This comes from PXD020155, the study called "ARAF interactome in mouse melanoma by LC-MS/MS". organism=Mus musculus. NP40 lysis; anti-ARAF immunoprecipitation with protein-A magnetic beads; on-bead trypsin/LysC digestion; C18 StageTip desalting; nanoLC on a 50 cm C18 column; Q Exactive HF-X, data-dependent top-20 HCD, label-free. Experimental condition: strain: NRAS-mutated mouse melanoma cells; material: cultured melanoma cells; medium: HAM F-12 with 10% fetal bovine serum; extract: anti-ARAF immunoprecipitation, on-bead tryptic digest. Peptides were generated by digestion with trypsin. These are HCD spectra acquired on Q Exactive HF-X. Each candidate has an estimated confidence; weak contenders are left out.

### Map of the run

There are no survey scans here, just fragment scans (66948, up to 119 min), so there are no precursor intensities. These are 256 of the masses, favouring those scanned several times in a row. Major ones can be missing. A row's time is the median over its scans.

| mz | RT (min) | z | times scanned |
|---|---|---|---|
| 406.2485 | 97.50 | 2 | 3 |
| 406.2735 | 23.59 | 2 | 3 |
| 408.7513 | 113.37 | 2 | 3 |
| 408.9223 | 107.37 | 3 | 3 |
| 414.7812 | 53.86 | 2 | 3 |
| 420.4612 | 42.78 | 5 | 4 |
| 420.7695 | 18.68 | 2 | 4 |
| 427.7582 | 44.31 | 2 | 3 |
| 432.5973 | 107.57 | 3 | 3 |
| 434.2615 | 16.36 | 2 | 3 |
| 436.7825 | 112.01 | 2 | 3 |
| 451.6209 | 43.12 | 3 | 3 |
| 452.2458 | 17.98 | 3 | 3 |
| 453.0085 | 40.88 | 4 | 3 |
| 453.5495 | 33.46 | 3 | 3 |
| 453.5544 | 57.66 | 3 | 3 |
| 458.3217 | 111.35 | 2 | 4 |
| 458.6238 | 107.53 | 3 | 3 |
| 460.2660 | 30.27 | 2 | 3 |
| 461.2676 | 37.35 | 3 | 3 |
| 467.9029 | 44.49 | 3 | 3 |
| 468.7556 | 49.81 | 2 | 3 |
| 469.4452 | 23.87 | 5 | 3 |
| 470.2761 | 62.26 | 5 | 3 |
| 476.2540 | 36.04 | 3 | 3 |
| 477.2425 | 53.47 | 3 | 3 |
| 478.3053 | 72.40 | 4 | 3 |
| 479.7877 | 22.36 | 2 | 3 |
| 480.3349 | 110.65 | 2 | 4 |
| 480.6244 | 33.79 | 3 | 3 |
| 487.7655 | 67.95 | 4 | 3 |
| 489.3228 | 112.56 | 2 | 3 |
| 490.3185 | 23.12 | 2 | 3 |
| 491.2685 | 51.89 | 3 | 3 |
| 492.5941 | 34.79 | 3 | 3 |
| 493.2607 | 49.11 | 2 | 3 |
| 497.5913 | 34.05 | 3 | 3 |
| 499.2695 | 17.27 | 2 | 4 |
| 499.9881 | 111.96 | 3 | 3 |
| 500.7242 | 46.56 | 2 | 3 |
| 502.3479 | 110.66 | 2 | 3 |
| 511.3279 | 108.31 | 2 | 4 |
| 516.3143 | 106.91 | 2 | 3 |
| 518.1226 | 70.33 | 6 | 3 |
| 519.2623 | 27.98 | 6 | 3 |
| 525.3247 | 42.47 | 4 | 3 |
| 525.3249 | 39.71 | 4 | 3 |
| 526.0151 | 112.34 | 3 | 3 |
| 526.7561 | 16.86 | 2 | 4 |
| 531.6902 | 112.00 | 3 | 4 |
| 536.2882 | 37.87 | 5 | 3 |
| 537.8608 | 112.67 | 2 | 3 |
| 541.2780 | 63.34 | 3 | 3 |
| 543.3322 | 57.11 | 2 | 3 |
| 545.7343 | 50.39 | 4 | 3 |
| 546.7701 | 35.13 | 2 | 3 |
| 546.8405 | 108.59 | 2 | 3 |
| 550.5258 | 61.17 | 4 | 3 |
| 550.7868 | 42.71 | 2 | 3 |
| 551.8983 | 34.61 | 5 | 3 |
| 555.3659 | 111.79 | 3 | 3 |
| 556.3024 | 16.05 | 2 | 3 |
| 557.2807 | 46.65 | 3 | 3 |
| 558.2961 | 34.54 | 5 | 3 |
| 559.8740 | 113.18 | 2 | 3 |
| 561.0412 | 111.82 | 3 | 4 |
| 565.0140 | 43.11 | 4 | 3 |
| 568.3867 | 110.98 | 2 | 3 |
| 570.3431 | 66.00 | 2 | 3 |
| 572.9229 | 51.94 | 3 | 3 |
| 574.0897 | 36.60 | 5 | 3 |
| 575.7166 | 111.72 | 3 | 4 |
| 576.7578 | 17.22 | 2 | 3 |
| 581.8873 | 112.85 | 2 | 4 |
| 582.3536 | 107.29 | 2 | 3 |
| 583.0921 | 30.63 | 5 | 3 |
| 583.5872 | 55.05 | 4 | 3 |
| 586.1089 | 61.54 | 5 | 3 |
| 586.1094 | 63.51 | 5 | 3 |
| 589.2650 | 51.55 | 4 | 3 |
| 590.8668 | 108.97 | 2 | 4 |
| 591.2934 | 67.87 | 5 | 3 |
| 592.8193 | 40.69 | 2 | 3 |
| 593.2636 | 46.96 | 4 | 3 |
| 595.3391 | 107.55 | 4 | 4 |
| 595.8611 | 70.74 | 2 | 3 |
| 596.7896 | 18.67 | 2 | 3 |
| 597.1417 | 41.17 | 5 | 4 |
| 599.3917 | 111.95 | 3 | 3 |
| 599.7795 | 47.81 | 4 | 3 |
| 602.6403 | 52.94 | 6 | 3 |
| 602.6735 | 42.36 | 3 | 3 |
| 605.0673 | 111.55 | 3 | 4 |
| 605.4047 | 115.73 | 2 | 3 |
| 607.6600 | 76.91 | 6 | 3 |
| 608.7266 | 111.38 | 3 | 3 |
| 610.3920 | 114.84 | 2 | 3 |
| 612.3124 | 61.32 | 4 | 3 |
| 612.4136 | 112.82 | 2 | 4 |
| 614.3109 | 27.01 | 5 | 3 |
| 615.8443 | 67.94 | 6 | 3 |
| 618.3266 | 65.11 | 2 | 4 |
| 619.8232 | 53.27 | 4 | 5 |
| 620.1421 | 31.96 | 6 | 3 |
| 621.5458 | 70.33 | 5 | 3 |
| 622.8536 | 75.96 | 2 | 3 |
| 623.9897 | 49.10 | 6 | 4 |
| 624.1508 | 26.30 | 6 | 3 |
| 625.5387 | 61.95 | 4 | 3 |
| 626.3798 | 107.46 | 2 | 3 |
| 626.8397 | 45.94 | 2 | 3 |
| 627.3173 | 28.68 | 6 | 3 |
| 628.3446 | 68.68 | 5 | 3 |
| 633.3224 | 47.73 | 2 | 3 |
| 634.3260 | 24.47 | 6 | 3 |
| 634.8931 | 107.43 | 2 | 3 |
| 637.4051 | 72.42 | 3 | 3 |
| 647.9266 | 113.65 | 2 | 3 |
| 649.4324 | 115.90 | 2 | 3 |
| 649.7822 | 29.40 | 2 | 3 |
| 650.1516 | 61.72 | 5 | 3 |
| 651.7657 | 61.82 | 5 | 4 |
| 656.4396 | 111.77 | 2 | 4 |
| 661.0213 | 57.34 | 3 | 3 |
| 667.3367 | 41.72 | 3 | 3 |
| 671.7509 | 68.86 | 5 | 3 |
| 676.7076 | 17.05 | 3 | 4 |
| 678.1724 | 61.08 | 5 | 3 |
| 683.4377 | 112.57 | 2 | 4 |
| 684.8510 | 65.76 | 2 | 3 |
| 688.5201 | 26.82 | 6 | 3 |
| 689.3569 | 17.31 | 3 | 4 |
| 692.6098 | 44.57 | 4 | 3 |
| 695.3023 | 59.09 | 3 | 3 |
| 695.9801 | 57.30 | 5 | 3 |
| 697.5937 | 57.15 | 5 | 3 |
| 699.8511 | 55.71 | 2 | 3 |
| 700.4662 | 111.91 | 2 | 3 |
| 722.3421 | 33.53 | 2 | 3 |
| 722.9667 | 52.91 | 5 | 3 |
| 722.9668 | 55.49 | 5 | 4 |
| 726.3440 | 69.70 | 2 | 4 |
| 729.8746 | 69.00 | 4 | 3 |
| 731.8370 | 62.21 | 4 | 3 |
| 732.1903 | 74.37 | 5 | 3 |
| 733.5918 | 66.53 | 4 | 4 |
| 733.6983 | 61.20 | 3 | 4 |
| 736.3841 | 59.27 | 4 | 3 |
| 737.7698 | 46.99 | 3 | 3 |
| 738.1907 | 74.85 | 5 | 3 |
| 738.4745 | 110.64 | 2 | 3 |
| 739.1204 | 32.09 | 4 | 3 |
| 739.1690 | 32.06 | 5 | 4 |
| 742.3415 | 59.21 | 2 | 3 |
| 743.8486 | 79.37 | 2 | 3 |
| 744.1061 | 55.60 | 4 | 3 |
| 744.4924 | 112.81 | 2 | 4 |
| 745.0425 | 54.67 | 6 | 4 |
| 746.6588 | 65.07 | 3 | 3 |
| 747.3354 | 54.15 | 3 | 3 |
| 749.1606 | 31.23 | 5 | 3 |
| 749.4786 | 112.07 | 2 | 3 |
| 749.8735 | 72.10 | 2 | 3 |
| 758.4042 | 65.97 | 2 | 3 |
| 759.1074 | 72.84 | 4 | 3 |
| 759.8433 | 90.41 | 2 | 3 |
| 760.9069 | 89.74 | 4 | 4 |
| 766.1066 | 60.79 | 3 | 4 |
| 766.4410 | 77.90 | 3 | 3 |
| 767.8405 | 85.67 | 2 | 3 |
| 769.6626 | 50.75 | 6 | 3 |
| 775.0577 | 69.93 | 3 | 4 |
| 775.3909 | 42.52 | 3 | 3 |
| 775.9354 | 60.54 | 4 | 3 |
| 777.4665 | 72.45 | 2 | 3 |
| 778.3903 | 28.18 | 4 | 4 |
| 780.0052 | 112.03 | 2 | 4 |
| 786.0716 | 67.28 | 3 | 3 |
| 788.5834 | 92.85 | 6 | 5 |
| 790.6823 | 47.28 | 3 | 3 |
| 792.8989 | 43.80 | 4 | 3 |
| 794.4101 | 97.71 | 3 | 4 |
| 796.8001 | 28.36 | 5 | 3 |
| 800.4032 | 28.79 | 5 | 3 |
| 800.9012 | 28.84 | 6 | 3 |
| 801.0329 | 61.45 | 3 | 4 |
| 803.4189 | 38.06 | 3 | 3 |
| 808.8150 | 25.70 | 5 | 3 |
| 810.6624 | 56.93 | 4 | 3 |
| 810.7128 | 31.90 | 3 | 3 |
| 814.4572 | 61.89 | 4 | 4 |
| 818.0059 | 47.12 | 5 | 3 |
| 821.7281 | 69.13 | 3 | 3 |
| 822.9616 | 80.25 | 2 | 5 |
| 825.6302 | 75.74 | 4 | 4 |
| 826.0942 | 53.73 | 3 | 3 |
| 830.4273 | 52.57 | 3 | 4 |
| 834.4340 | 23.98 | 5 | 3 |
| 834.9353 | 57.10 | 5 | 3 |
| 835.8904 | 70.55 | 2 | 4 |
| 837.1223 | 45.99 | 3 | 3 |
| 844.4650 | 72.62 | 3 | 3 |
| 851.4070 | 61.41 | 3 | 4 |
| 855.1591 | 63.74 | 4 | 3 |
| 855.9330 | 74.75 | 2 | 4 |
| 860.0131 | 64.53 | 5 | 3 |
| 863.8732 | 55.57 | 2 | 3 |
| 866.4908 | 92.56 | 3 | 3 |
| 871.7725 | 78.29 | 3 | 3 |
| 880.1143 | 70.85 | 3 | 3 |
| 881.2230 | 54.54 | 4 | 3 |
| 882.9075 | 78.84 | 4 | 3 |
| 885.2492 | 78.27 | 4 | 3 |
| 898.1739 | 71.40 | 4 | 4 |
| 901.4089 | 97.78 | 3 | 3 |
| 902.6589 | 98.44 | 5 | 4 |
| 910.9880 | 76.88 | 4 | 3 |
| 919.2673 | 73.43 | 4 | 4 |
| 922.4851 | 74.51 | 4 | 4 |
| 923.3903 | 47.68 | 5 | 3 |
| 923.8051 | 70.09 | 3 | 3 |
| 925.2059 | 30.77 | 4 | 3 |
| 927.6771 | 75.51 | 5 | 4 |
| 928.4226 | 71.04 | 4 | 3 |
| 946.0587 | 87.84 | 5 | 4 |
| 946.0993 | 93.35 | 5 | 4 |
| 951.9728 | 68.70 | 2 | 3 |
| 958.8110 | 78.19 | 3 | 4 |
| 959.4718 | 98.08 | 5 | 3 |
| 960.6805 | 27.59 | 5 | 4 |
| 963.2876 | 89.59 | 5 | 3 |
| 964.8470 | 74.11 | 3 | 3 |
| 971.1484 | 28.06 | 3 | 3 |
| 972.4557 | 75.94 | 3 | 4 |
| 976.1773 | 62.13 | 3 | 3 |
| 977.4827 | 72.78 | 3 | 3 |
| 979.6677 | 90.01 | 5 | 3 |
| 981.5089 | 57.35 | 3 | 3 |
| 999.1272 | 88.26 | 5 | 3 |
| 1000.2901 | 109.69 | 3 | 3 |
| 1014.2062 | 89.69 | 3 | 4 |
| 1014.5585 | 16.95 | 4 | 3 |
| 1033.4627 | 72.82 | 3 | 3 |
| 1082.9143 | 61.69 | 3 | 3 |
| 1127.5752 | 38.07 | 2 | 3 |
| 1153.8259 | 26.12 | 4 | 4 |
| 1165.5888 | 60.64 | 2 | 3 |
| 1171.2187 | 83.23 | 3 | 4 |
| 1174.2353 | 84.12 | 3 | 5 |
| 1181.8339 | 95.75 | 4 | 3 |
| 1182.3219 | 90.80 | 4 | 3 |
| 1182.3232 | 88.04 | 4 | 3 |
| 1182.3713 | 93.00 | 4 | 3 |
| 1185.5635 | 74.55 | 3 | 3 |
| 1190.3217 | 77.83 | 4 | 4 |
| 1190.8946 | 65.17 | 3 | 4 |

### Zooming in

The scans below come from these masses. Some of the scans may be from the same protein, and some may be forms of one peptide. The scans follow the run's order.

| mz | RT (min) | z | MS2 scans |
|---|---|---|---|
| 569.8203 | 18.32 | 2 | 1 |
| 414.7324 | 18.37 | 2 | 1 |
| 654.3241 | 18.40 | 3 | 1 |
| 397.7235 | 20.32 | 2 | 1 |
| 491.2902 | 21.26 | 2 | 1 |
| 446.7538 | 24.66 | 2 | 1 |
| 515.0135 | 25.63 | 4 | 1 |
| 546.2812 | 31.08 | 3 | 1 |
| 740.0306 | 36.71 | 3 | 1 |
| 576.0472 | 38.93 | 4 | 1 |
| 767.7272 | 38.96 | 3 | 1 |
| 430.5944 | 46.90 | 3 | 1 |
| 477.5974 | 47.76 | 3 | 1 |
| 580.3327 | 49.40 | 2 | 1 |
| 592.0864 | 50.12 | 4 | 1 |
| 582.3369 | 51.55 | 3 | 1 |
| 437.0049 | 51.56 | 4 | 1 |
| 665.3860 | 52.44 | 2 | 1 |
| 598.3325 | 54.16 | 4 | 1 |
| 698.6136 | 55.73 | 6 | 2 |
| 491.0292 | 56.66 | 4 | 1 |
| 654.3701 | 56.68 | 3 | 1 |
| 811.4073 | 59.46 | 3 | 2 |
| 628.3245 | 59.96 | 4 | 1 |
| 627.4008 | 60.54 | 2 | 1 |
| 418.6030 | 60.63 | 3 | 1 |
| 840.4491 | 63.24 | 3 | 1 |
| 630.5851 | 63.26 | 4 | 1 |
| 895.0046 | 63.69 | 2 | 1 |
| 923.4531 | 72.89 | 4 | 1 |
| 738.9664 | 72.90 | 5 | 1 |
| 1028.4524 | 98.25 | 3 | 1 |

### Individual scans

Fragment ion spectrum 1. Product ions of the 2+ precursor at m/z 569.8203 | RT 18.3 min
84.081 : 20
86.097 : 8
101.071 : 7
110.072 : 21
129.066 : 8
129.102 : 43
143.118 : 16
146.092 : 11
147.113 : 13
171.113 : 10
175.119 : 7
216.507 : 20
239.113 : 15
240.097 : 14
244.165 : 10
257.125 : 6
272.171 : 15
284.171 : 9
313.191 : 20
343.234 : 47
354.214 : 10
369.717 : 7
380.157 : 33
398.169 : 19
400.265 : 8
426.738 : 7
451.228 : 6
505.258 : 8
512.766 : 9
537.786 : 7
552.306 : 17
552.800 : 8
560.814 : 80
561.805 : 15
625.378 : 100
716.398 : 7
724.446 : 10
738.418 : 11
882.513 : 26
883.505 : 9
Interpreted peaks:
  84.081 immonium K-NH3
  101.071 a(1)+
  175.119 y(1)+
  239.113 b(2)-H2O+
  240.097 b(2)-NH3+
  257.125 b(2)+
  272.171 y(2)+
  313.191 y(5)++
  354.214 y(6)-NH3++
  398.169 b(4)-NH3+
  400.265 y(3)+
  560.814 precursor-H2O++
  625.378 y(5)+
  724.446 y(6)+
  882.513 y(8)+
Interpretation: QQGTVPQKPR, 99%
From: Polymerase delta-interacting protein 3 (Poldip3, Q8BG81)

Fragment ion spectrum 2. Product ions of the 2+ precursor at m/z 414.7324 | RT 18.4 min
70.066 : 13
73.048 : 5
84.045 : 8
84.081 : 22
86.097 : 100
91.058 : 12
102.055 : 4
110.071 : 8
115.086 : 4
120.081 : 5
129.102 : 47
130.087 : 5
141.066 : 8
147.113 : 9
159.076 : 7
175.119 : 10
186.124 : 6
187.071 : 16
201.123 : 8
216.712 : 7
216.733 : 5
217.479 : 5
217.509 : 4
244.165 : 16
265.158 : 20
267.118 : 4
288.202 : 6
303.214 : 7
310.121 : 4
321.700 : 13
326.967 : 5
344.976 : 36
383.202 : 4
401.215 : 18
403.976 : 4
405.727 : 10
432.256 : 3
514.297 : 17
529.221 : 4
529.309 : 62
Interpreted peaks:
  70.066 immonium P
  84.045 immonium E-H2O
  84.081 immonium K-NH3
  86.097 immonium L/I
  102.055 immonium E
  129.102 y(1)-H2O+
  130.087 y(1)-NH3+
  147.113 y(1)+
  159.076 a(2)+
  187.071 b(2)+
  265.158 y(4)++
  303.214 y(2)+
  321.700 y(5)++
  383.202 internal PER
  405.727 precursor-H2O++
  432.256 y(3)+
  529.309 y(4)+
Interpretation: ADIPERK, 99%
From: MAP/microtubule affinity-regulating kinase 3 (Mark3, Q03141)

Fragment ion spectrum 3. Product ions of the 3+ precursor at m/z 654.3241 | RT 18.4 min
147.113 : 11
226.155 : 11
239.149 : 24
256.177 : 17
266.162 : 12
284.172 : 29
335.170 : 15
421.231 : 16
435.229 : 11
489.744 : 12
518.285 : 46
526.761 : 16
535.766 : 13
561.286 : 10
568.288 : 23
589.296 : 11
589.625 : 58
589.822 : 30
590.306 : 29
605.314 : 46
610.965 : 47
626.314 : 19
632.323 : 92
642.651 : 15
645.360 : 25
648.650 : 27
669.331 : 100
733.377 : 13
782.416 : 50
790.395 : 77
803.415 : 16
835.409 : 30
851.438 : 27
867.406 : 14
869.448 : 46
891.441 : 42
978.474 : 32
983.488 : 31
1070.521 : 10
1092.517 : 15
Interpreted peaks:
  147.113 y(1)+
  239.149 b(2)-NH3+
  256.177 b(2)+
  266.162 y(2)-H2O+
  284.172 y(2)+
  335.170 b(6)++
  421.231 y(3)+
  435.229 b(8)++
  489.744 y(9)++
  518.285 y(4)+
  526.761 b(10)-H2O++
  535.766 b(10)++
  605.314 y(5)+
  648.650 precursor-NH3+++
  669.331 b(6)+
  733.377 y(6)+
  782.416 b(7)+
  790.395 y(7)+
  851.438 b(8)-H2O+
  869.448 b(8)+
  891.441 y(8)+
  978.474 y(9)+
  983.488 b(9)+
  1070.521 b(10)+
  1092.517 y(10)+
Interpretation: VRPNSDLSNSTGQSPHHK, 99%
From: MAP/microtubule affinity-regulating kinase 3 (Mark3, Q03141)

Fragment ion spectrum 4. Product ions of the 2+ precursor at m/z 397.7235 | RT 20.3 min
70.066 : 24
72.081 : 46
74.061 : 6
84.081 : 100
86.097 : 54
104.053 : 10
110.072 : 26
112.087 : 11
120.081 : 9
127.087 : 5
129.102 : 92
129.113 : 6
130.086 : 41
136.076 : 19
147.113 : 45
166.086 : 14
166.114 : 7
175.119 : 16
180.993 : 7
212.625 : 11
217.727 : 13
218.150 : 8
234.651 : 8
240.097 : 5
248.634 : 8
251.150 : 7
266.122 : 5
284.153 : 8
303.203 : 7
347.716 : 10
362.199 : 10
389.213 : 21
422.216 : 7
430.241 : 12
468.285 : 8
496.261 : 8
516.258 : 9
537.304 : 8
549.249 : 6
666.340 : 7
Interpreted peaks:
  72.081 immonium V
  84.081 immonium K-NH3
  120.081 immonium F
  129.102 y(1)-H2O+
  130.086 y(1)-NH3+
  147.113 y(1)+
  303.203 y(3)+
  389.213 precursor-NH3++
  537.304 y(5)+
  666.340 y(6)+
Interpretation: KESFGVK, 95%
From: Rho GTPase-activating protein 17 (Arhgap17, Q3UIA2)

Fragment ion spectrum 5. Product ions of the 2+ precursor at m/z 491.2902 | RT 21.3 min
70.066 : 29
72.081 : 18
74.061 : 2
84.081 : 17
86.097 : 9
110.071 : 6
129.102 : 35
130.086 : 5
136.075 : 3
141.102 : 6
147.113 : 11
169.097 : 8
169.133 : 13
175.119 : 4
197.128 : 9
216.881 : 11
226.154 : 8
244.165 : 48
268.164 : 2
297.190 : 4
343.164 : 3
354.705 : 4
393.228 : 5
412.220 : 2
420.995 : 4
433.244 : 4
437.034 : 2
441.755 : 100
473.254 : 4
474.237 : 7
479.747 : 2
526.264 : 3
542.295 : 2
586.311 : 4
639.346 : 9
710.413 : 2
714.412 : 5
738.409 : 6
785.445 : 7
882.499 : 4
Interpreted peaks:
  70.066 immonium P
  72.081 immonium V
  84.081 immonium K-NH3
  86.097 immonium L/I
  129.102 y(1)-H2O+
  130.086 y(1)-NH3+
  141.102 internal PA-CO
  147.113 y(1)+
  169.097 internal PA
  169.133 a(2)+
  197.128 b(2)+
  226.154 y(2)-H2O+
  244.165 y(2)+
  268.164 b(3)+
  297.190 internal PAK
  393.228 y(7)++
  412.220 internal PAKD
  433.244 y(8)-NH3++
  441.755 y(8)++
  586.311 y(5)+
  639.346 internal PAKDNI
  710.413 a(7)+
  714.412 y(6)+
  738.409 b(7)+
  785.445 y(7)+
  882.499 y(8)+
Interpretation: VPAKDNIPK, 99%
From: General transcription factor II-I repeat domain-containing protein 1 (Gtf2ird1, Q9JI57)

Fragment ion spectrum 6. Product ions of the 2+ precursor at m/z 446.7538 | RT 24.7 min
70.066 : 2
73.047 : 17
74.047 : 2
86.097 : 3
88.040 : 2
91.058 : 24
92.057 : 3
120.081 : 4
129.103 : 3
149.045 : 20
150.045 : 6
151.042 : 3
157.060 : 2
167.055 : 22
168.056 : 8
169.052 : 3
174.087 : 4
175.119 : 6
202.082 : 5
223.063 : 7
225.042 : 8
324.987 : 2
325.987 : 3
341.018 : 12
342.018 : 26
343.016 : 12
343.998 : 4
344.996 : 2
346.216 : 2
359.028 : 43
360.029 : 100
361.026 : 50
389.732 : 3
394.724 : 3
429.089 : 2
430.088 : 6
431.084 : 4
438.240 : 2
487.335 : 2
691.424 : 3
Interpreted peaks:
  86.097 immonium L/I
  120.081 immonium F
  174.087 a(2)+
  175.119 y(1)+
  202.082 b(2)+
  346.216 y(6)++
  389.732 y(7)++
  438.240 precursor-NH3++
  487.335 y(4)+
  691.424 y(6)+
Interpretation: NSGFALKR, 90%
From: Corepressor interacting with RBPJ 1 (Cir1, Q9DA19)

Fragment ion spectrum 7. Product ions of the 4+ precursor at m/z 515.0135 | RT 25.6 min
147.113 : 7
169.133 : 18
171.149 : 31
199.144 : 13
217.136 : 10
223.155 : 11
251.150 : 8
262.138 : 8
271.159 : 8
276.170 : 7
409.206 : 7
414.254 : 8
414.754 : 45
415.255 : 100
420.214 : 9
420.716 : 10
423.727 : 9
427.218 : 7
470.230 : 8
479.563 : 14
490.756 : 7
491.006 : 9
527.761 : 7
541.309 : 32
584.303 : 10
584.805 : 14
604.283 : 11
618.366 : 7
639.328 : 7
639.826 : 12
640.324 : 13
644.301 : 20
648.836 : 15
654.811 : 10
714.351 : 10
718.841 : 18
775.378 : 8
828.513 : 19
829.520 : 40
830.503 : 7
Interpreted peaks:
  223.155 a(2)+
  251.150 b(2)+
  262.138 y(2)+
  409.206 y(3)+
  479.563 b(12)+++
  527.761 y(9)-NH3++
  584.805 y(10)++
  604.283 b(5)+
  654.811 b(11)++
  718.841 b(12)++
  775.378 b(13)++
Interpretation: HITHDERPHGQQIVFKD, 99%
From: BTB/POZ domain-containing adapter for CUL3-mediated RhoA degradation protein 1 (Kctd13, Q8BGV7)

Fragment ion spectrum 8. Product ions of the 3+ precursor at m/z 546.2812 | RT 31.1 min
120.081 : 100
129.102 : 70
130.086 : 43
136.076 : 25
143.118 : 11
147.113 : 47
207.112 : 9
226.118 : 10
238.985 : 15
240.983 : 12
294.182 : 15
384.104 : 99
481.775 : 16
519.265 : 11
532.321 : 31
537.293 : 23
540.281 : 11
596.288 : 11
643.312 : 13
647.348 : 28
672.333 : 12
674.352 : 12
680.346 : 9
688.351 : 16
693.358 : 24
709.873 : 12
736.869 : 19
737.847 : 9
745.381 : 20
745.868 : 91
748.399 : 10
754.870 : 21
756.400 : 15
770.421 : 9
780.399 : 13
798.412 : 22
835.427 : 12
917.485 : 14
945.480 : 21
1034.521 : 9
Interpreted peaks:
  120.081 immonium F
  129.102 y(1)-H2O+
  130.086 y(1)-NH3+
  147.113 y(1)+
  207.112 a(2)+
  540.281 precursor-H2O+++
  596.288 b(10)++
  688.351 b(12)++
  693.358 y(12)-NH3++
  736.869 b(13)-H2O++
  745.381 y(13)++
  745.868 b(13)++
Interpretation: FSEGERVRTELADK, 90%
From: Myosin-9 (Myh9, Q8VDD5)
Likely co-fragmented peptide: NGFTLHRNPIAQSTDGARTK/4 at m/z 546.79, with y(5)+ 532.321, y(6)+ 647.348, y(7)+ 748.399, y(8)+ 835.427, y(10)+ 1034.521

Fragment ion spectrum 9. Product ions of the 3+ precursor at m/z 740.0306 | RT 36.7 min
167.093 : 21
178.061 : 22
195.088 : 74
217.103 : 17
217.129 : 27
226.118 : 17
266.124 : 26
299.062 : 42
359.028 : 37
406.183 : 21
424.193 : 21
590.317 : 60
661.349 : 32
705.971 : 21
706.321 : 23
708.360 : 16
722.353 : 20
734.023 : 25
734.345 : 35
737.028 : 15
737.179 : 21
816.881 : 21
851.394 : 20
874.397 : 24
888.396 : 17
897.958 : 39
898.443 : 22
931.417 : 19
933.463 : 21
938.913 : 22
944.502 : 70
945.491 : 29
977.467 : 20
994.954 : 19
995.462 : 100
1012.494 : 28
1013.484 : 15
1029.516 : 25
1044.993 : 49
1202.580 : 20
Interpreted peaks:
  167.093 a(2)+
  195.088 b(2)+
  266.124 b(3)+
  406.183 b(5)-H2O+
  424.193 b(5)+
  590.317 y(6)+
  661.349 y(7)+
  722.353 internal PYFGKE
  734.023 precursor-H2O+++
  734.345 precursor-NH3+++
  888.396 b(9)+
  897.958 y(17)++
  933.463 y(18)++
  944.502 y(10)+
  1012.494 y(20)++
  1202.580 y(12)+
Interpretation: GHASAPYFGKEEPSVAPTSTGK, 90%
From: NADH dehydrogenase [ubiquinone] 1 alpha subcomplex assembly factor 2 (Ndufaf2, Q3TLI6)

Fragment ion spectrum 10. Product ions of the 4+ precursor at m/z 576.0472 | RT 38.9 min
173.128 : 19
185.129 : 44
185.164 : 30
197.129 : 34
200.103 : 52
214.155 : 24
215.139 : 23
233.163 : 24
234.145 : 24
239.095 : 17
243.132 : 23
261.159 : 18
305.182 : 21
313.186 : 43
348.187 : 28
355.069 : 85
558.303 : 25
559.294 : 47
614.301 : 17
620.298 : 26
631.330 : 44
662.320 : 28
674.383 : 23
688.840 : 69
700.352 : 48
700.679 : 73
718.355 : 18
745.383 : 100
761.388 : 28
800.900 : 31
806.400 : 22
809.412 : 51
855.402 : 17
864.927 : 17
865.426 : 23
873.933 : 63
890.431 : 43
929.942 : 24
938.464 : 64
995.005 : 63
Interpreted peaks:
  185.129 b(2)+
  200.103 internal AQ
  215.139 internal LE-CO
  234.145 y(2)+
  243.132 internal LE
  305.182 y(3)+
  313.186 b(3)+
  631.330 y(11)++
  688.840 y(12)++
  745.383 y(13)++
  800.900 y(14)-NH3++
  809.412 y(14)++
  864.927 y(15)-H2O++
  865.426 y(15)-NH3++
  873.933 y(15)++
  929.942 y(16)-NH3++
  938.464 y(16)++
  995.005 y(17)++
Interpretation: IAQLEEQLDNETKERQAASK, 99%
From: Myosin-9 (Myh9, Q8VDD5)

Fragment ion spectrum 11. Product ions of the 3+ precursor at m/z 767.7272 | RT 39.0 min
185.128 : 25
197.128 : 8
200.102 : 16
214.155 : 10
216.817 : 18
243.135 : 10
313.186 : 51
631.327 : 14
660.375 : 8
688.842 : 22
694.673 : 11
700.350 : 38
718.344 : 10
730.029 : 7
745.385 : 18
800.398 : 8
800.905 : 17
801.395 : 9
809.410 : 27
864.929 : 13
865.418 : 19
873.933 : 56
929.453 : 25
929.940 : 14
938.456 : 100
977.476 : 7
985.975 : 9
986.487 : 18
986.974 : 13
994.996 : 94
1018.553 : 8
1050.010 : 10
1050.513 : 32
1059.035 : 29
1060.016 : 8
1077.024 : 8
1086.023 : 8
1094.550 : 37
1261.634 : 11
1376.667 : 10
The same neutral mass as scan 10, at another charge and at about the same time. Shared peaks include scan 10's b(3)+, y(11)++, y(12)++, y(13)++, y(14)++, y(15)++, y(16)++ and y(17)++.
Interpreted peaks:
  185.128 b(2)+
  200.102 internal AQ
  243.135 internal LE
  313.186 b(3)+
  631.327 y(11)++
  660.375 y(6)+
  688.842 y(12)++
  730.029 y(19)+++
  745.385 y(13)++
  800.398 y(14)-H2O++
  800.905 y(14)-NH3++
  809.410 y(14)++
  864.929 y(15)-H2O++
  865.418 y(15)-NH3++
  873.933 y(15)++
  929.453 y(16)-H2O++
  929.940 y(16)-NH3++
  938.456 y(16)++
  986.487 y(17)-NH3++
  994.996 y(17)++
  1018.553 y(9)+
  1050.010 y(18)-H2O++
  1050.513 y(18)-NH3++
  1059.035 y(18)++
  1086.023 y(19)-NH3++
  1094.550 y(19)++
  1261.634 y(11)+
  1376.667 y(12)+
Interpretation: IAQLEEQLDNETKERQAASK, 99%
From: Myosin-9 (Myh9, Q8VDD5)

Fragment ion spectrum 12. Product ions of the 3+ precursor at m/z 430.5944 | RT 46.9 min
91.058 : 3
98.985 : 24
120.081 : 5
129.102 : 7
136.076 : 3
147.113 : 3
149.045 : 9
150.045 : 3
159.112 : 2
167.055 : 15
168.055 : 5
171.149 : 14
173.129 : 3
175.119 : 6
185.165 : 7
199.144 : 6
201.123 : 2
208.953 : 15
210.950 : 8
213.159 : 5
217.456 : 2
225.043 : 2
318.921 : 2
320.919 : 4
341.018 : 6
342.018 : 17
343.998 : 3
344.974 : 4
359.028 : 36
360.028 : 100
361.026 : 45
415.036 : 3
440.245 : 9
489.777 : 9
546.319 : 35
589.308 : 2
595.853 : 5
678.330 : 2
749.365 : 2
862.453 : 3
Interpreted peaks:
  136.076 immonium Y
  171.149 a(2)+
  175.119 y(1)+
  199.144 b(2)+
  440.245 y(8)++
  489.777 y(9)++
  546.319 y(10)++
  595.853 y(11)++
  678.330 y(6)-NH3+
  749.365 y(7)-NH3+
  862.453 y(8)-NH3+
Interpretation: VVLVLAGRYSGR, 90%
From: Large ribosomal subunit protein eL27 (Rpl27, P61358)

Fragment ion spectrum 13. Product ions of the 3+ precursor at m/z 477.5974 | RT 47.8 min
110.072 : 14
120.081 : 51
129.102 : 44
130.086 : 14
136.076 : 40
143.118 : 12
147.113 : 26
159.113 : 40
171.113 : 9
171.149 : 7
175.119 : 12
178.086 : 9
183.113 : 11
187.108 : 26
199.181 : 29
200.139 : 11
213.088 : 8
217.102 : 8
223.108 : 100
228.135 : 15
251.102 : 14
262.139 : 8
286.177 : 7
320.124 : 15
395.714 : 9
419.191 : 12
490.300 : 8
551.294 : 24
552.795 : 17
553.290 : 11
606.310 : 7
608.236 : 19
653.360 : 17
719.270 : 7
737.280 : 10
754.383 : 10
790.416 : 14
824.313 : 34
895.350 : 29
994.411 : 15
Interpreted peaks:
  110.072 immonium H
  136.076 immonium Y
  175.119 y(1)+
  200.139 a(2)+
  228.135 b(2)+
  395.714 y(6)++
  490.300 y(4)+
  552.795 y(10)++
  653.360 y(5)+
  790.416 y(6)+
Interpretation: LNVGGSLHYTTLR, 99%
From: BTB/POZ domain-containing adapter for CUL3-mediated RhoA degradation protein 1 (Kctd13, Q8BGV7)

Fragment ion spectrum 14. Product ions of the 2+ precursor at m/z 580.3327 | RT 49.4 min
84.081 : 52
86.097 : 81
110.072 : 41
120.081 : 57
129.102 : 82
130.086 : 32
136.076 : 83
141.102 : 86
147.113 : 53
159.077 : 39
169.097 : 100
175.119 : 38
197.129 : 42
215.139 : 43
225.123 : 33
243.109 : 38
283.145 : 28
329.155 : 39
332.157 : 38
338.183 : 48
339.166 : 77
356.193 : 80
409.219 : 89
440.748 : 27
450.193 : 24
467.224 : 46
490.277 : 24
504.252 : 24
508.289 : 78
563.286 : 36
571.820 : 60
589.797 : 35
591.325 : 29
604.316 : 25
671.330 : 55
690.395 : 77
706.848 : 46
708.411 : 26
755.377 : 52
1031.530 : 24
Interpreted peaks: -
Interpretation: no reliable match

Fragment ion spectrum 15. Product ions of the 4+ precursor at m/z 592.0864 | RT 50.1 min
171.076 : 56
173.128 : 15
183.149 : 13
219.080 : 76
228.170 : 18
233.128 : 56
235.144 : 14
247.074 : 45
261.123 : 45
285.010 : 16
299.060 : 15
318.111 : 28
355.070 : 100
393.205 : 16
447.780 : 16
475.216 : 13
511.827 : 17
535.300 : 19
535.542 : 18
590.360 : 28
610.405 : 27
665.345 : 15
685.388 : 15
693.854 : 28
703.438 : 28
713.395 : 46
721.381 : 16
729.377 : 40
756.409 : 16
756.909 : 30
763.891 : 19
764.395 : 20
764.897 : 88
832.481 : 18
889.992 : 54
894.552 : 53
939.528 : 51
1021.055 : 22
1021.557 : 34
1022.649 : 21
Interpreted peaks:
  228.170 b(2)+
  447.780 y(8)++
  475.216 internal PYVD
  511.827 y(9)++
  535.300 y(19)++++
  703.438 y(13)++
  713.395 y(19)+++
  832.481 y(15)++
  889.992 y(16)++
  894.552 y(8)+
  939.528 y(17)++
  1021.055 y(18)++
  1021.557 y(18)++ isotope
  1022.649 y(9)+
Interpretation: KVPYVDEEGNLVKPLRPNGIK, 90%
From: UDP-N-acetylhexosamine pyrophosphorylase-like protein 1 (Uap1l1, Q3TW96)

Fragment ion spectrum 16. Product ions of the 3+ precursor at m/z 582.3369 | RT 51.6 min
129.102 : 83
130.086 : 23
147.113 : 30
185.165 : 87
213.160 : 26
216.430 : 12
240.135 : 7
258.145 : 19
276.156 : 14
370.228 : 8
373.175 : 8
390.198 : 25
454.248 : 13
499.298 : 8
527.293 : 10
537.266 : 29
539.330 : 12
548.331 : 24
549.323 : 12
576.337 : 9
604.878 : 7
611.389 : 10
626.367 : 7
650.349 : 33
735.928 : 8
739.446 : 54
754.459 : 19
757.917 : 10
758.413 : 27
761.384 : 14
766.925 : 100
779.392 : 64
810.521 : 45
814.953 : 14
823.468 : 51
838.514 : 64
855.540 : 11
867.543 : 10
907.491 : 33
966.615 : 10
Interpreted peaks:
  129.102 y(1)-H2O+
  130.086 y(1)-NH3+
  147.113 y(1)+
  185.165 a(2)+
  213.160 b(2)+
  258.145 y(2)-H2O+
  276.156 y(2)+
  370.228 b(6)++
  373.175 y(3)-NH3+
  390.198 y(3)+
  454.248 y(7)++
  527.293 internal LREQ
  537.266 y(4)+
  539.330 b(9)-H2O++
  548.331 b(9)++
  576.337 precursor-H2O+++
  604.878 b(10)++
  611.389 b(5)+
  650.349 y(5)+
  739.446 b(6)+
  757.917 y(12)-H2O++
  758.413 y(12)-NH3++
  761.384 y(6)-H2O+
  766.925 y(12)++
  779.392 y(6)+
  810.521 a(7)+
  814.953 y(13)-NH3++
  823.468 y(13)++
  838.514 b(7)+
  907.491 y(7)+
  966.615 b(8)+
Interpretation: VILREQVKELFNEK, 99%
From: General transcription factor II-I repeat domain-containing protein 1 (Gtf2ird1, Q9JI57)

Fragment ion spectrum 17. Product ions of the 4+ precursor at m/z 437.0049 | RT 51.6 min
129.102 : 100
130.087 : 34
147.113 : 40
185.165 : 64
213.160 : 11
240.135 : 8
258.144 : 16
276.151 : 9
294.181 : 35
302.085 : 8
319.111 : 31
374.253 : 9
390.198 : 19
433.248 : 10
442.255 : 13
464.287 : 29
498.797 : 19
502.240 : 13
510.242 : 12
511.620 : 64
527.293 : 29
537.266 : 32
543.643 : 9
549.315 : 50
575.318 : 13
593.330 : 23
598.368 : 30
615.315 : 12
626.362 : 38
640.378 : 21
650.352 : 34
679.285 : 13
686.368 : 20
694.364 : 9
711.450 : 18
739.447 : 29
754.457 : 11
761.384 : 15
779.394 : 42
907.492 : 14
The same neutral mass as scan 16, at another charge and at about the same time. Shared peaks include scan 16's b(2)+, b(6)+, y(1)+, y(3)+, y(4)+, y(5)+, y(6)+ and y(7)+.
Interpreted peaks:
  129.102 y(1)-H2O+
  130.087 y(1)-NH3+
  147.113 y(1)+
  185.165 a(2)+
  213.160 b(2)+
  258.144 y(2)-H2O+
  390.198 y(3)+
  511.620 y(12)+++
  527.293 internal LREQ
  537.266 y(4)+
  549.315 y(13)+++
  650.352 y(5)+
  711.450 a(6)+
  739.447 b(6)+
  761.384 y(6)-H2O+
  779.394 y(6)+
  907.492 y(7)+
Interpretation: VILREQVKELFNEK, 99%
From: General transcription factor II-I repeat domain-containing protein 1 (Gtf2ird1, Q9JI57)

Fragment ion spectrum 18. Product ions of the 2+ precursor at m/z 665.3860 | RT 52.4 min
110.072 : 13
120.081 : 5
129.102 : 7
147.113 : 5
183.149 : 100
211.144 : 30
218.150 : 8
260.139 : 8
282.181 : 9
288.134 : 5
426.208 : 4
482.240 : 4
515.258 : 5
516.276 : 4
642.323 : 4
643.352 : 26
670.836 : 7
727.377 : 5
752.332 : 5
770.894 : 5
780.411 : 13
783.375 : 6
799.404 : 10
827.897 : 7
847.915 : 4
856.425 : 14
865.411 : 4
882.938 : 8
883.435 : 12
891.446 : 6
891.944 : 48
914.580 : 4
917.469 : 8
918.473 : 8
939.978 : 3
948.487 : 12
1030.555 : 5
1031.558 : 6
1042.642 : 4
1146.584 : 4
Interpreted peaks:
  129.102 y(1)-H2O+
  147.113 y(1)+
  260.139 a(2)+
  288.134 b(2)+
  914.580 y(8)+
  1042.642 y(9)+
Interpretation: TWQANLRLISK, 90%
From: Eukaryotic translation initiation factor 4E (Eif4e, P63073)

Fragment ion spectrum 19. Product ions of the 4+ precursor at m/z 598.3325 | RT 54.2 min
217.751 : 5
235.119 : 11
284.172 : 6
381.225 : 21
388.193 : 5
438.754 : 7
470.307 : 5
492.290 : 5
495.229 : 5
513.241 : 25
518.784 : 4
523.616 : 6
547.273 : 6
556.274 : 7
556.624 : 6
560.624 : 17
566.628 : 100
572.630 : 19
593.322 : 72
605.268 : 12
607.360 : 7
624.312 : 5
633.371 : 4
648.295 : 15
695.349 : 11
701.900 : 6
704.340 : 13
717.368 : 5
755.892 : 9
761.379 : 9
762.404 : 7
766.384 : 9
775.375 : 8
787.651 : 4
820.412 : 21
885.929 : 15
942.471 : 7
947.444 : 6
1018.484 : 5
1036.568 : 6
Interpreted peaks:
  633.371 b(11)++
  701.900 b(12)++
  762.404 y(7)+
  1036.568 y(18)-H2O++
Interpretation: SRGRIPVLSWIHPESQATVTR, 60%; else none of these, 40%
From: Phosphatidylinositol-3,5-bisphosphate 3-phosphatase MTMR2 (Mtmr2, Q9Z2D1), if the peptide is right

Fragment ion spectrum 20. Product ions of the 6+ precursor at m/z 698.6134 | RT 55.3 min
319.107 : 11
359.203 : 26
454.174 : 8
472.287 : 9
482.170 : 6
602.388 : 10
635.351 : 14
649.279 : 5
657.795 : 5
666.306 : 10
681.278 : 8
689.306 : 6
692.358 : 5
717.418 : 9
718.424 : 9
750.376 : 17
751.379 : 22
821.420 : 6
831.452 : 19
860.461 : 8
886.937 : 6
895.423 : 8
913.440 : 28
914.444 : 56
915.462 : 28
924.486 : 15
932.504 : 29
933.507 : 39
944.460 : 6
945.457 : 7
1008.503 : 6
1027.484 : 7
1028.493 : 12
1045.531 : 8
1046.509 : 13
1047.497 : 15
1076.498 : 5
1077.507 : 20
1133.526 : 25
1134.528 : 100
Interpreted peaks: -
Interpretation: none found
Part of the spectrum fits: NM(ox)GYYDYISPR/2 at m/z 697.81, with b(3)+ 319.107, y(3)+ 359.203, y(4)+ 472.287, b(4)+ 482.170, y(5)+ 635.351, y(6)+ 750.376, y(7)+ 913.440, y(8)+ 1076.498, y(9)+ 1133.526

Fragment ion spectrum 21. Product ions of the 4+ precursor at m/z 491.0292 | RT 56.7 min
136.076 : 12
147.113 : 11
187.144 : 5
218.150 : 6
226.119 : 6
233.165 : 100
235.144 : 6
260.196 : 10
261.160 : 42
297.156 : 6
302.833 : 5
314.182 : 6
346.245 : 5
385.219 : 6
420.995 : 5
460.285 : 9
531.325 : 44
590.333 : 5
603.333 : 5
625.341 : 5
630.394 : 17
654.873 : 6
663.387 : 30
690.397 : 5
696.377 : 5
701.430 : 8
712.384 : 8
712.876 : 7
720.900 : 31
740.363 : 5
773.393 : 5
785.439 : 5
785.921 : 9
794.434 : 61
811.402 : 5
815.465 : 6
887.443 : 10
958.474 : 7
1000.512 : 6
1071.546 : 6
Interpreted peaks:
  147.113 y(1)+
  218.150 y(2)+
  233.165 a(2)+
  261.160 b(2)+
  314.182 internal ANK
  346.245 y(3)+
  385.219 internal ANKA
  460.285 y(4)+
  531.325 y(5)+
  630.394 y(6)+
  654.873 y(13)-NH3++
  663.387 y(13)++
  701.430 y(7)+
  712.384 y(14)-NH3++
  720.900 y(14)++
  785.921 y(15)-NH3++
  794.434 y(15)++
Interpretation: IFIFDARPSVNAVANKAK, 99%
From: Phosphatidylinositol-3,5-bisphosphate 3-phosphatase MTMR2 (Mtmr2, Q9Z2D1)

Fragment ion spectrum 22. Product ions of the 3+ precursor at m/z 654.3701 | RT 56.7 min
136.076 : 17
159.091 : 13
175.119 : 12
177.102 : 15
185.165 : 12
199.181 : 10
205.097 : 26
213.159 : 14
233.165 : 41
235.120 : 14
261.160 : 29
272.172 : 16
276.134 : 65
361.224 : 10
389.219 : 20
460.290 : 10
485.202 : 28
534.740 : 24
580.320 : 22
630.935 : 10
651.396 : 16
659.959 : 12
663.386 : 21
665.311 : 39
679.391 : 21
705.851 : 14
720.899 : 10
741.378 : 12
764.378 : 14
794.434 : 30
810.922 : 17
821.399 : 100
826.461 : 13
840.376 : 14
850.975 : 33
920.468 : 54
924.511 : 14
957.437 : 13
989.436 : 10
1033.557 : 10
Same neutral mass as scan 21, in a different charge state and at about the same time. Recurring here: that scan's b(2)+, y(4)+, y(13)++, y(14)++ and y(15)++.
Interpreted peaks:
  233.165 a(2)+
  261.160 b(2)+
  460.290 y(4)+
  663.386 y(13)++
  720.899 y(14)++
  794.434 y(15)++
  850.975 y(16)++
  924.511 y(17)++
Interpretation: IFIFDARPSVNAVANKAK, 90%
From: Phosphatidylinositol-3,5-bisphosphate 3-phosphatase MTMR2 (Mtmr2, Q9Z2D1)
Likely co-fragmented peptide: GFALVGVGSEASSK/2 at m/z 654.84, with b(2)+ 205.097, b(3)+ 276.134, b(4)+ 389.219, y(7)+ 665.311, y(8)+ 764.378, y(9)+ 821.399, y(10)+ 920.468, y(11)+ 1033.557

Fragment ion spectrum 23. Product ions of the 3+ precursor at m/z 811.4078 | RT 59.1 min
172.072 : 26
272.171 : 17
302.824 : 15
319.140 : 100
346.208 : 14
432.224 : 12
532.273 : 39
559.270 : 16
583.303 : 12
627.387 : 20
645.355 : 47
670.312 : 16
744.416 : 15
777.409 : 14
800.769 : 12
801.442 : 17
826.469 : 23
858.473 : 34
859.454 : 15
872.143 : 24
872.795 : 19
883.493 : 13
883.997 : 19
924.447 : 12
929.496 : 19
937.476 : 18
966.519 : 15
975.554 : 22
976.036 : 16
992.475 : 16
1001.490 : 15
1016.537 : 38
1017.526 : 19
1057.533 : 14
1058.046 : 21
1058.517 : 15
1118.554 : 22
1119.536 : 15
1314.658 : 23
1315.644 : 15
Interpreted peaks: -
Interpretation: unidentified

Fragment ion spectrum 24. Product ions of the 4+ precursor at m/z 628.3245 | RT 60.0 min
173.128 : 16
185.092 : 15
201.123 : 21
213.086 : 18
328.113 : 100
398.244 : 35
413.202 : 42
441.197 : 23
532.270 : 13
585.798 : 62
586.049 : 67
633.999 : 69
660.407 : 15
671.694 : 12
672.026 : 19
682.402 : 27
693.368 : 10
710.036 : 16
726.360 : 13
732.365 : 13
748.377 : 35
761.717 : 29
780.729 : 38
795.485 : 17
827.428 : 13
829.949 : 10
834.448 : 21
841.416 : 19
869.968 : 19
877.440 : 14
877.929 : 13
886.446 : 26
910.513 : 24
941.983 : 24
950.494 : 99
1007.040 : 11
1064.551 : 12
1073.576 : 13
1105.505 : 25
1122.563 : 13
Interpreted peaks:
  185.092 internal PD-CO
  213.086 internal PD
  328.113 internal PDD
  398.244 y(6)++
  441.197 internal LPDD
  585.798 y(19)++++
  586.049 y(19)++++ isotope
  633.999 y(15)+++
  671.694 y(16)+++
  672.026 y(16)+++ isotope
  682.402 y(5)+
  693.368 y(11)++
  710.036 y(17)+++
  748.377 y(18)+++
  780.729 y(19)+++
  795.485 y(6)+
  910.513 y(7)+
  941.983 y(15)-NH3++
  950.494 y(15)++
  1007.040 y(16)++
  1064.551 y(17)++
  1073.576 y(8)+
Interpretation: GLPDDIPFRNPNTYDIHRLEK, 99%
From: General transcription factor II-I repeat domain-containing protein 1 (Gtf2ird1, Q9JI57)

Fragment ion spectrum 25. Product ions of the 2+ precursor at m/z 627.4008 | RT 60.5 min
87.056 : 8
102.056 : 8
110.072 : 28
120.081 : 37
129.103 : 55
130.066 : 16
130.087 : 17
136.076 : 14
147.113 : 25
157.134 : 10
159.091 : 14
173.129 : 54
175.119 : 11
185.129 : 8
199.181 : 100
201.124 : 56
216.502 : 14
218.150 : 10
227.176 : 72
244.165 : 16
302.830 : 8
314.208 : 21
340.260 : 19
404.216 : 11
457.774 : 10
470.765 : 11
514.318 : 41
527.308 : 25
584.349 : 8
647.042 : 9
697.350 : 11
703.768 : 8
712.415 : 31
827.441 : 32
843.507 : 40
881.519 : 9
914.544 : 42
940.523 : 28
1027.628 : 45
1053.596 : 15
Interpreted peaks:
  129.103 y(1)-H2O+
  130.087 y(1)-NH3+
  147.113 y(1)+
  157.134 internal LA-CO
  185.129 internal LA
  199.181 a(2)+
  227.176 b(2)+
  340.260 b(3)+
  457.774 y(9)++
  514.318 y(10)++
  584.349 y(5)-H2O+
  843.507 y(8)+
  914.544 y(9)+
  1027.628 y(10)+
Interpretation: LILAGALRIADK, 90%
From: Phosphatidylinositol-3,5-bisphosphate 3-phosphatase MTMR2 (Mtmr2, Q9Z2D1)

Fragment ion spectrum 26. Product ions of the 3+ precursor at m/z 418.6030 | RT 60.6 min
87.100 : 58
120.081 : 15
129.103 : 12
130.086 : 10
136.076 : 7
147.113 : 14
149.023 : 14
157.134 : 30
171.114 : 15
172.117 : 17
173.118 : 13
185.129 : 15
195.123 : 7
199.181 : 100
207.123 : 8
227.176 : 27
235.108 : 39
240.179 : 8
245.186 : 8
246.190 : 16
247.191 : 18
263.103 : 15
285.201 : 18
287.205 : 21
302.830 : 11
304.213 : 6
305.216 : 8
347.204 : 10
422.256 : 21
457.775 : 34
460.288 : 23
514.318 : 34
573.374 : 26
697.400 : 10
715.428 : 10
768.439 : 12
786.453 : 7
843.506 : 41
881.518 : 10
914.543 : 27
The same neutral mass as scan 25, in a different charge state and at about the same time. Recurring here: that scan's b(2)+, y(1)+, y(8)+, y(9)+, y(9)++ and y(10)++.
Interpreted peaks:
  129.103 y(1)-H2O+
  130.086 y(1)-NH3+
  147.113 y(1)+
  199.181 a(2)+
  227.176 b(2)+
  422.256 y(8)++
  457.775 y(9)++
  514.318 y(10)++
  843.506 y(8)+
  914.543 y(9)+
Interpretation: LILAGALRIADK, 90%
From: Phosphatidylinositol-3,5-bisphosphate 3-phosphatase MTMR2 (Mtmr2, Q9Z2D1)

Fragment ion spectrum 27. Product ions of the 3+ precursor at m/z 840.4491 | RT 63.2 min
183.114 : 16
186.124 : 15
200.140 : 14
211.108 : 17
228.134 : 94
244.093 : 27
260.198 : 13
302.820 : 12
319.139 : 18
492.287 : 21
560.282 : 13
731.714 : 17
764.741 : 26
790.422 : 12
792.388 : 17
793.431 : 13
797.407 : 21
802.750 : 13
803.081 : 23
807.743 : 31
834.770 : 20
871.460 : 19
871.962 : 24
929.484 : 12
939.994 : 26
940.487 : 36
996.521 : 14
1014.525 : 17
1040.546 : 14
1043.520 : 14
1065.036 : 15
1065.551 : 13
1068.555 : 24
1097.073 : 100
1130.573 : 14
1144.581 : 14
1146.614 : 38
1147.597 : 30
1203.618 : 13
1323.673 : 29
Relative to scan 13, this peptide measures about 1088.56 Da heavier. The peaks in common include that scan's b(2)+. Shifted by that mass, divided by the ion's charge: scan 13's y(6)++ to 939.994 (y(16)++ here), y(10)++ to 1097.073 (y(20)++ here).
Interpreted peaks:
  200.140 a(2)+
  211.108 b(2)-NH3+
  228.134 b(2)+
  244.093 internal QD
  260.198 y(2)+
  492.287 y(4)+
  731.714 y(20)+++
  764.741 y(21)+++
  792.388 y(7)+
  802.750 y(22)+++
  803.081 y(22)+++ isotope
  834.770 precursor-NH3+++
  871.460 y(15)++
  871.962 y(15)++ isotope
  939.994 y(16)++
  996.521 y(17)++
  1014.525 b(19)++
  1065.036 b(20)++
  1068.555 y(19)++
  1097.073 y(20)++
  1130.573 b(21)++
  1146.614 y(21)++
  1203.618 y(22)++
Interpretation: LNVGGSLHYTTLRTLTGQDTMLK, 99%
From: BTB/POZ domain-containing adapter for CUL3-mediated RhoA degradation protein 1 (Kctd13, Q8BGV7)

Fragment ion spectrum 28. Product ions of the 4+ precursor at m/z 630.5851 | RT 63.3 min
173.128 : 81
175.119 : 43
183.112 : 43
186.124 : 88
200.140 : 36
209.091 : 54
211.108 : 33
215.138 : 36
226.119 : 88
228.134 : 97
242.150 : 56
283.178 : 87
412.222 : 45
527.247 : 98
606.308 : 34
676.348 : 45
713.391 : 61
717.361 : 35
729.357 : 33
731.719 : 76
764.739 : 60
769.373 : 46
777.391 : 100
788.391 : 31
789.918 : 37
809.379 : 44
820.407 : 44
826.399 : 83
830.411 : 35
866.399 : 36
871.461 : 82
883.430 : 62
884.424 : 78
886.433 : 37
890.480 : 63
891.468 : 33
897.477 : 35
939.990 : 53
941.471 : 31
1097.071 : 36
The same neutral mass as scan 27, at another charge and at about the same time. The peaks in common include scan 27's b(2)+, y(15)++, y(16)++, y(20)++, y(20)+++ and y(21)+++.
Interpreted peaks:
  200.140 a(2)+
  211.108 b(2)-NH3+
  228.134 b(2)+
  717.361 y(6)-H2O+
  731.719 y(20)+++
  764.739 y(21)+++
  871.461 y(15)++
  939.990 y(16)++
  1097.071 y(20)++
Interpretation: LNVGGSLHYTTLRTLTGQDTMLK, 60%; else none of these, 40%
From: BTB/POZ domain-containing adapter for CUL3-mediated RhoA degradation protein 1 (Kctd13, Q8BGV7), if the peptide is right

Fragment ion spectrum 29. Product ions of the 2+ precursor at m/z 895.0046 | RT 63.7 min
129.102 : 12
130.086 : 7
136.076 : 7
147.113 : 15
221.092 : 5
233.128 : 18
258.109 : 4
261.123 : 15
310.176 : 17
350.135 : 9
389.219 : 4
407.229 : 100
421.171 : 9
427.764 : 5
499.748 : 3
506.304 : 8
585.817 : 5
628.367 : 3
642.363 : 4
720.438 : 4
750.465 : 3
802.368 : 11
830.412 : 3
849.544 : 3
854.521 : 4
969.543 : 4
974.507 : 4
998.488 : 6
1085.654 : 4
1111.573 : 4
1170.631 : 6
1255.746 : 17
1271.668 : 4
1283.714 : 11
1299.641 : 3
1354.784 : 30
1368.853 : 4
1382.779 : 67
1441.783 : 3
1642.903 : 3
Interpreted peaks:
  129.102 y(1)-H2O+
  130.086 y(1)-NH3+
  136.076 immonium Y
  147.113 y(1)+
  221.092 b(2)+
  233.128 internal PY-CO
  258.109 internal GEA
  261.123 internal PY
  310.176 y(2)+
  350.135 b(3)+
  389.219 y(3)-H2O+
  407.229 y(3)+
  421.171 b(4)+
  506.304 y(4)+
  585.817 b(11)++
  642.363 b(12)++
  720.438 y(13)++
  974.507 b(9)+
  1085.654 y(9)+
  1170.631 b(11)+
  1255.746 y(11)+
  1283.714 b(12)+
  1354.784 a(13)+
  1368.853 y(12)+
  1382.779 b(13)+
  1642.903 b(15)+
Interpretation: YGEALGLNRPVLVPYK, 99%
From: General transcription factor II-I repeat domain-containing protein 1 (Gtf2ird1, Q9JI57)

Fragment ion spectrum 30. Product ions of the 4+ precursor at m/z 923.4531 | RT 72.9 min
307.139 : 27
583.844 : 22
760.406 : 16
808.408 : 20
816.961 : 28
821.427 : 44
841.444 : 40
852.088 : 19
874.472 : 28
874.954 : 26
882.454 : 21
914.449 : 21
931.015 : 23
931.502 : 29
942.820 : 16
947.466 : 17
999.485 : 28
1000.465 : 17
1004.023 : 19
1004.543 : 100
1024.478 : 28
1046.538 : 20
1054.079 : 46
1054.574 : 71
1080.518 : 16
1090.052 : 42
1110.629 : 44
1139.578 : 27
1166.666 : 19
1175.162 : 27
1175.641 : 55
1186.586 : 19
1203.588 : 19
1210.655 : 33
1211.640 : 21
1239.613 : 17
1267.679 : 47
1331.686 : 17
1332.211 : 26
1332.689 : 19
Interpreted peaks:
  760.406 y(12)++
  816.961 y(13)++
  874.472 y(14)++
  931.015 y(15)++
  1004.543 y(16)++
  1054.079 y(17)++
  1054.574 y(17)++ isotope
  1110.629 y(18)++
  1175.162 y(19)++
  1210.655 y(20)++
  1267.679 y(21)++
Interpretation: GGGYESEDAYQNAELVFLDIHNIHVMRESLRK, 90%
From: Phosphatidylinositol-3,5-bisphosphate 3-phosphatase MTMR2 (Mtmr2, Q9Z2D1)

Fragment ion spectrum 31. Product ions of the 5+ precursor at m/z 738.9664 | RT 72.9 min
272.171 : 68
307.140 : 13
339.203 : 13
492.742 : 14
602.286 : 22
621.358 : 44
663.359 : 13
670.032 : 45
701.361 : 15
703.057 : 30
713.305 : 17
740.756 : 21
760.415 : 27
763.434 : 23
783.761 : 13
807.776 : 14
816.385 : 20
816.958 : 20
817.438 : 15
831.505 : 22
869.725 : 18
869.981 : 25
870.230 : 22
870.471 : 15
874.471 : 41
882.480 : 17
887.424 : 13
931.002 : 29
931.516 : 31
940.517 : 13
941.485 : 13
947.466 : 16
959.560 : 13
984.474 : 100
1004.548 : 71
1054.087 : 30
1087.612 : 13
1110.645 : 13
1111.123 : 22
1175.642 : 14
Same neutral mass as scan 30, in a different charge state and at about the same time. Recurring here: that scan's y(12)++, y(13)++, y(14)++, y(15)++, y(16)++ and y(17)++.
Interpreted peaks:
  670.032 y(16)+++
  703.057 y(17)+++
  740.756 y(18)+++
  760.415 y(12)++
  783.761 y(19)+++
  816.958 y(13)++
  874.471 y(14)++
  931.002 y(15)++
  1004.548 y(16)++
  1054.087 y(17)++
Interpretation: GGGYESEDAYQNAELVFLDIHNIHVMRESLRK, 90%
From: Phosphatidylinositol-3,5-bisphosphate 3-phosphatase MTMR2 (Mtmr2, Q9Z2D1)

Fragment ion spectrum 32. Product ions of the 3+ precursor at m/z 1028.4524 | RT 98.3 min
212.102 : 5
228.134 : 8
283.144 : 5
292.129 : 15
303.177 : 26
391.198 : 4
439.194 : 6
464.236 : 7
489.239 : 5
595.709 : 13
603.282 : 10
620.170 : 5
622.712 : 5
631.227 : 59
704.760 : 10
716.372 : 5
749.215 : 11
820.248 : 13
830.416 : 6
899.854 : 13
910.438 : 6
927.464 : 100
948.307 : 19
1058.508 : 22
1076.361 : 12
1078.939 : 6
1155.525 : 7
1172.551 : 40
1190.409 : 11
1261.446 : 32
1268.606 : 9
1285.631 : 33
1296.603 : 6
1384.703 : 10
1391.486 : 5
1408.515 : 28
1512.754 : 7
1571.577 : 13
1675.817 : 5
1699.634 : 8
Interpreted peaks: -
Interpretation: no reliable match

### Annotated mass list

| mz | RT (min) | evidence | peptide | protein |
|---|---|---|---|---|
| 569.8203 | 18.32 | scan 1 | QQGTVPQKPR | Poldip3 |
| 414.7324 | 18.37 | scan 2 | ADIPERK | Mark3 |
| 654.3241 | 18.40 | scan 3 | VRPNSDLSNSTGQSPHHK | Mark3 |
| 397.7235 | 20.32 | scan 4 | KESFGVK | Arhgap17 |
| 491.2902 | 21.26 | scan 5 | VPAKDNIPK | Gtf2ird1 |
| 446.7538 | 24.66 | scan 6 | NSGFALKR | Cir1 |
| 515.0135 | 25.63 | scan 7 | HITHDERPHGQQIVFKD | Kctd13 |
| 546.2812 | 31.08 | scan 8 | FSEGERVRTELADK | Myh9 |
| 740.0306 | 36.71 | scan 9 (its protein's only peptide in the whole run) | GHASAPYFGKEEPSVAPTSTGK | Ndufaf2 (rests on one peptide) |
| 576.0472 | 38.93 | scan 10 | IAQLEEQLDNETKERQAASK | Myh9 |
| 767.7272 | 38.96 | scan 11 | IAQLEEQLDNETKERQAASK | Myh9 |
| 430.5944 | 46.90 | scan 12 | VVLVLAGRYSGR | Rpl27 |
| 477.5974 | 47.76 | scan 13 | LNVGGSLHYTTLR | Kctd13 |
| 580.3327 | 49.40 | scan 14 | unknown | - |
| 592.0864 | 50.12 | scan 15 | KVPYVDEEGNLVKPLRPNGIK | Uap1l1 |
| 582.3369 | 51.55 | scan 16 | VILREQVKELFNEK | Gtf2ird1 |
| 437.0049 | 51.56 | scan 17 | VILREQVKELFNEK | Gtf2ird1 |
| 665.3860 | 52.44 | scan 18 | TWQANLRLISK | Eif4e |
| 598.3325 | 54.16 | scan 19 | SRGRIPVLSWIHPESQATVTR (uncertain) | Mtmr2, if the peptide is right |
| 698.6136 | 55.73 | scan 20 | unknown | - |
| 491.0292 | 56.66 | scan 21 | IFIFDARPSVNAVANKAK | Mtmr2 |
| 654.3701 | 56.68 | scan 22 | IFIFDARPSVNAVANKAK | Mtmr2 |
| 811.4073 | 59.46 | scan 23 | unknown | - |
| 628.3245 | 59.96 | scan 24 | GLPDDIPFRNPNTYDIHRLEK | Gtf2ird1 |
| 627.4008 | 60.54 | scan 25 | LILAGALRIADK | Mtmr2 |
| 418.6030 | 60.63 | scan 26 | LILAGALRIADK | Mtmr2 |
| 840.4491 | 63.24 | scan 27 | LNVGGSLHYTTLRTLTGQDTMLK | Kctd13 |
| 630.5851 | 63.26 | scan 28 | LNVGGSLHYTTLRTLTGQDTMLK (uncertain) | Kctd13, if the peptide is right |
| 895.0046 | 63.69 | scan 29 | YGEALGLNRPVLVPYK | Gtf2ird1 |
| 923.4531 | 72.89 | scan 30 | GGGYESEDAYQNAELVFLDIHNIHVMRESLRK | Mtmr2 |
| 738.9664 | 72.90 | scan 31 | GGGYESEDAYQNAELVFLDIHNIHVMRESLRK | Mtmr2 |
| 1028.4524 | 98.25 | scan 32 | unknown | - |

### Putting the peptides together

- Scans 2 and 3: 2 peptides of MAP/microtubule affinity-regulating kinase 3 (Mark3, Q03141). These scans cover residues 387-404 and 481-487 of its 753 residues.
- Scans 5, 16, 17, 24 and 29: 4 peptides of General transcription factor II-I repeat domain-containing protein 1 (Gtf2ird1, Q9JI57). These scans cover residues 812-841, 854-874 and 1005-1013 of its 1104 residues.
- Scans 7, 13 and 27: 3 peptides of BTB/POZ domain-containing adapter for CUL3-mediated RhoA degradation protein 1 (Kctd13, Q8BGV7). These scans cover residues 45-67 and 313-329 of its 329 residues. Scan 28 may belong here too.
- Scans 8, 10 and 11: 2 peptides of Myosin-9 (Myh9, Q8VDD5). These scans cover residues 1261-1274 and 1816-1835 of its 1960 residues.
- Scans 21, 22, 25, 26, 30 and 31: 3 peptides of Phosphatidylinositol-3,5-bisphosphate 3-phosphatase MTMR2 (Mtmr2, Q9Z2D1). These scans cover residues 316-365 and 394-405 of its 643 residues. Scan 19 may belong here too.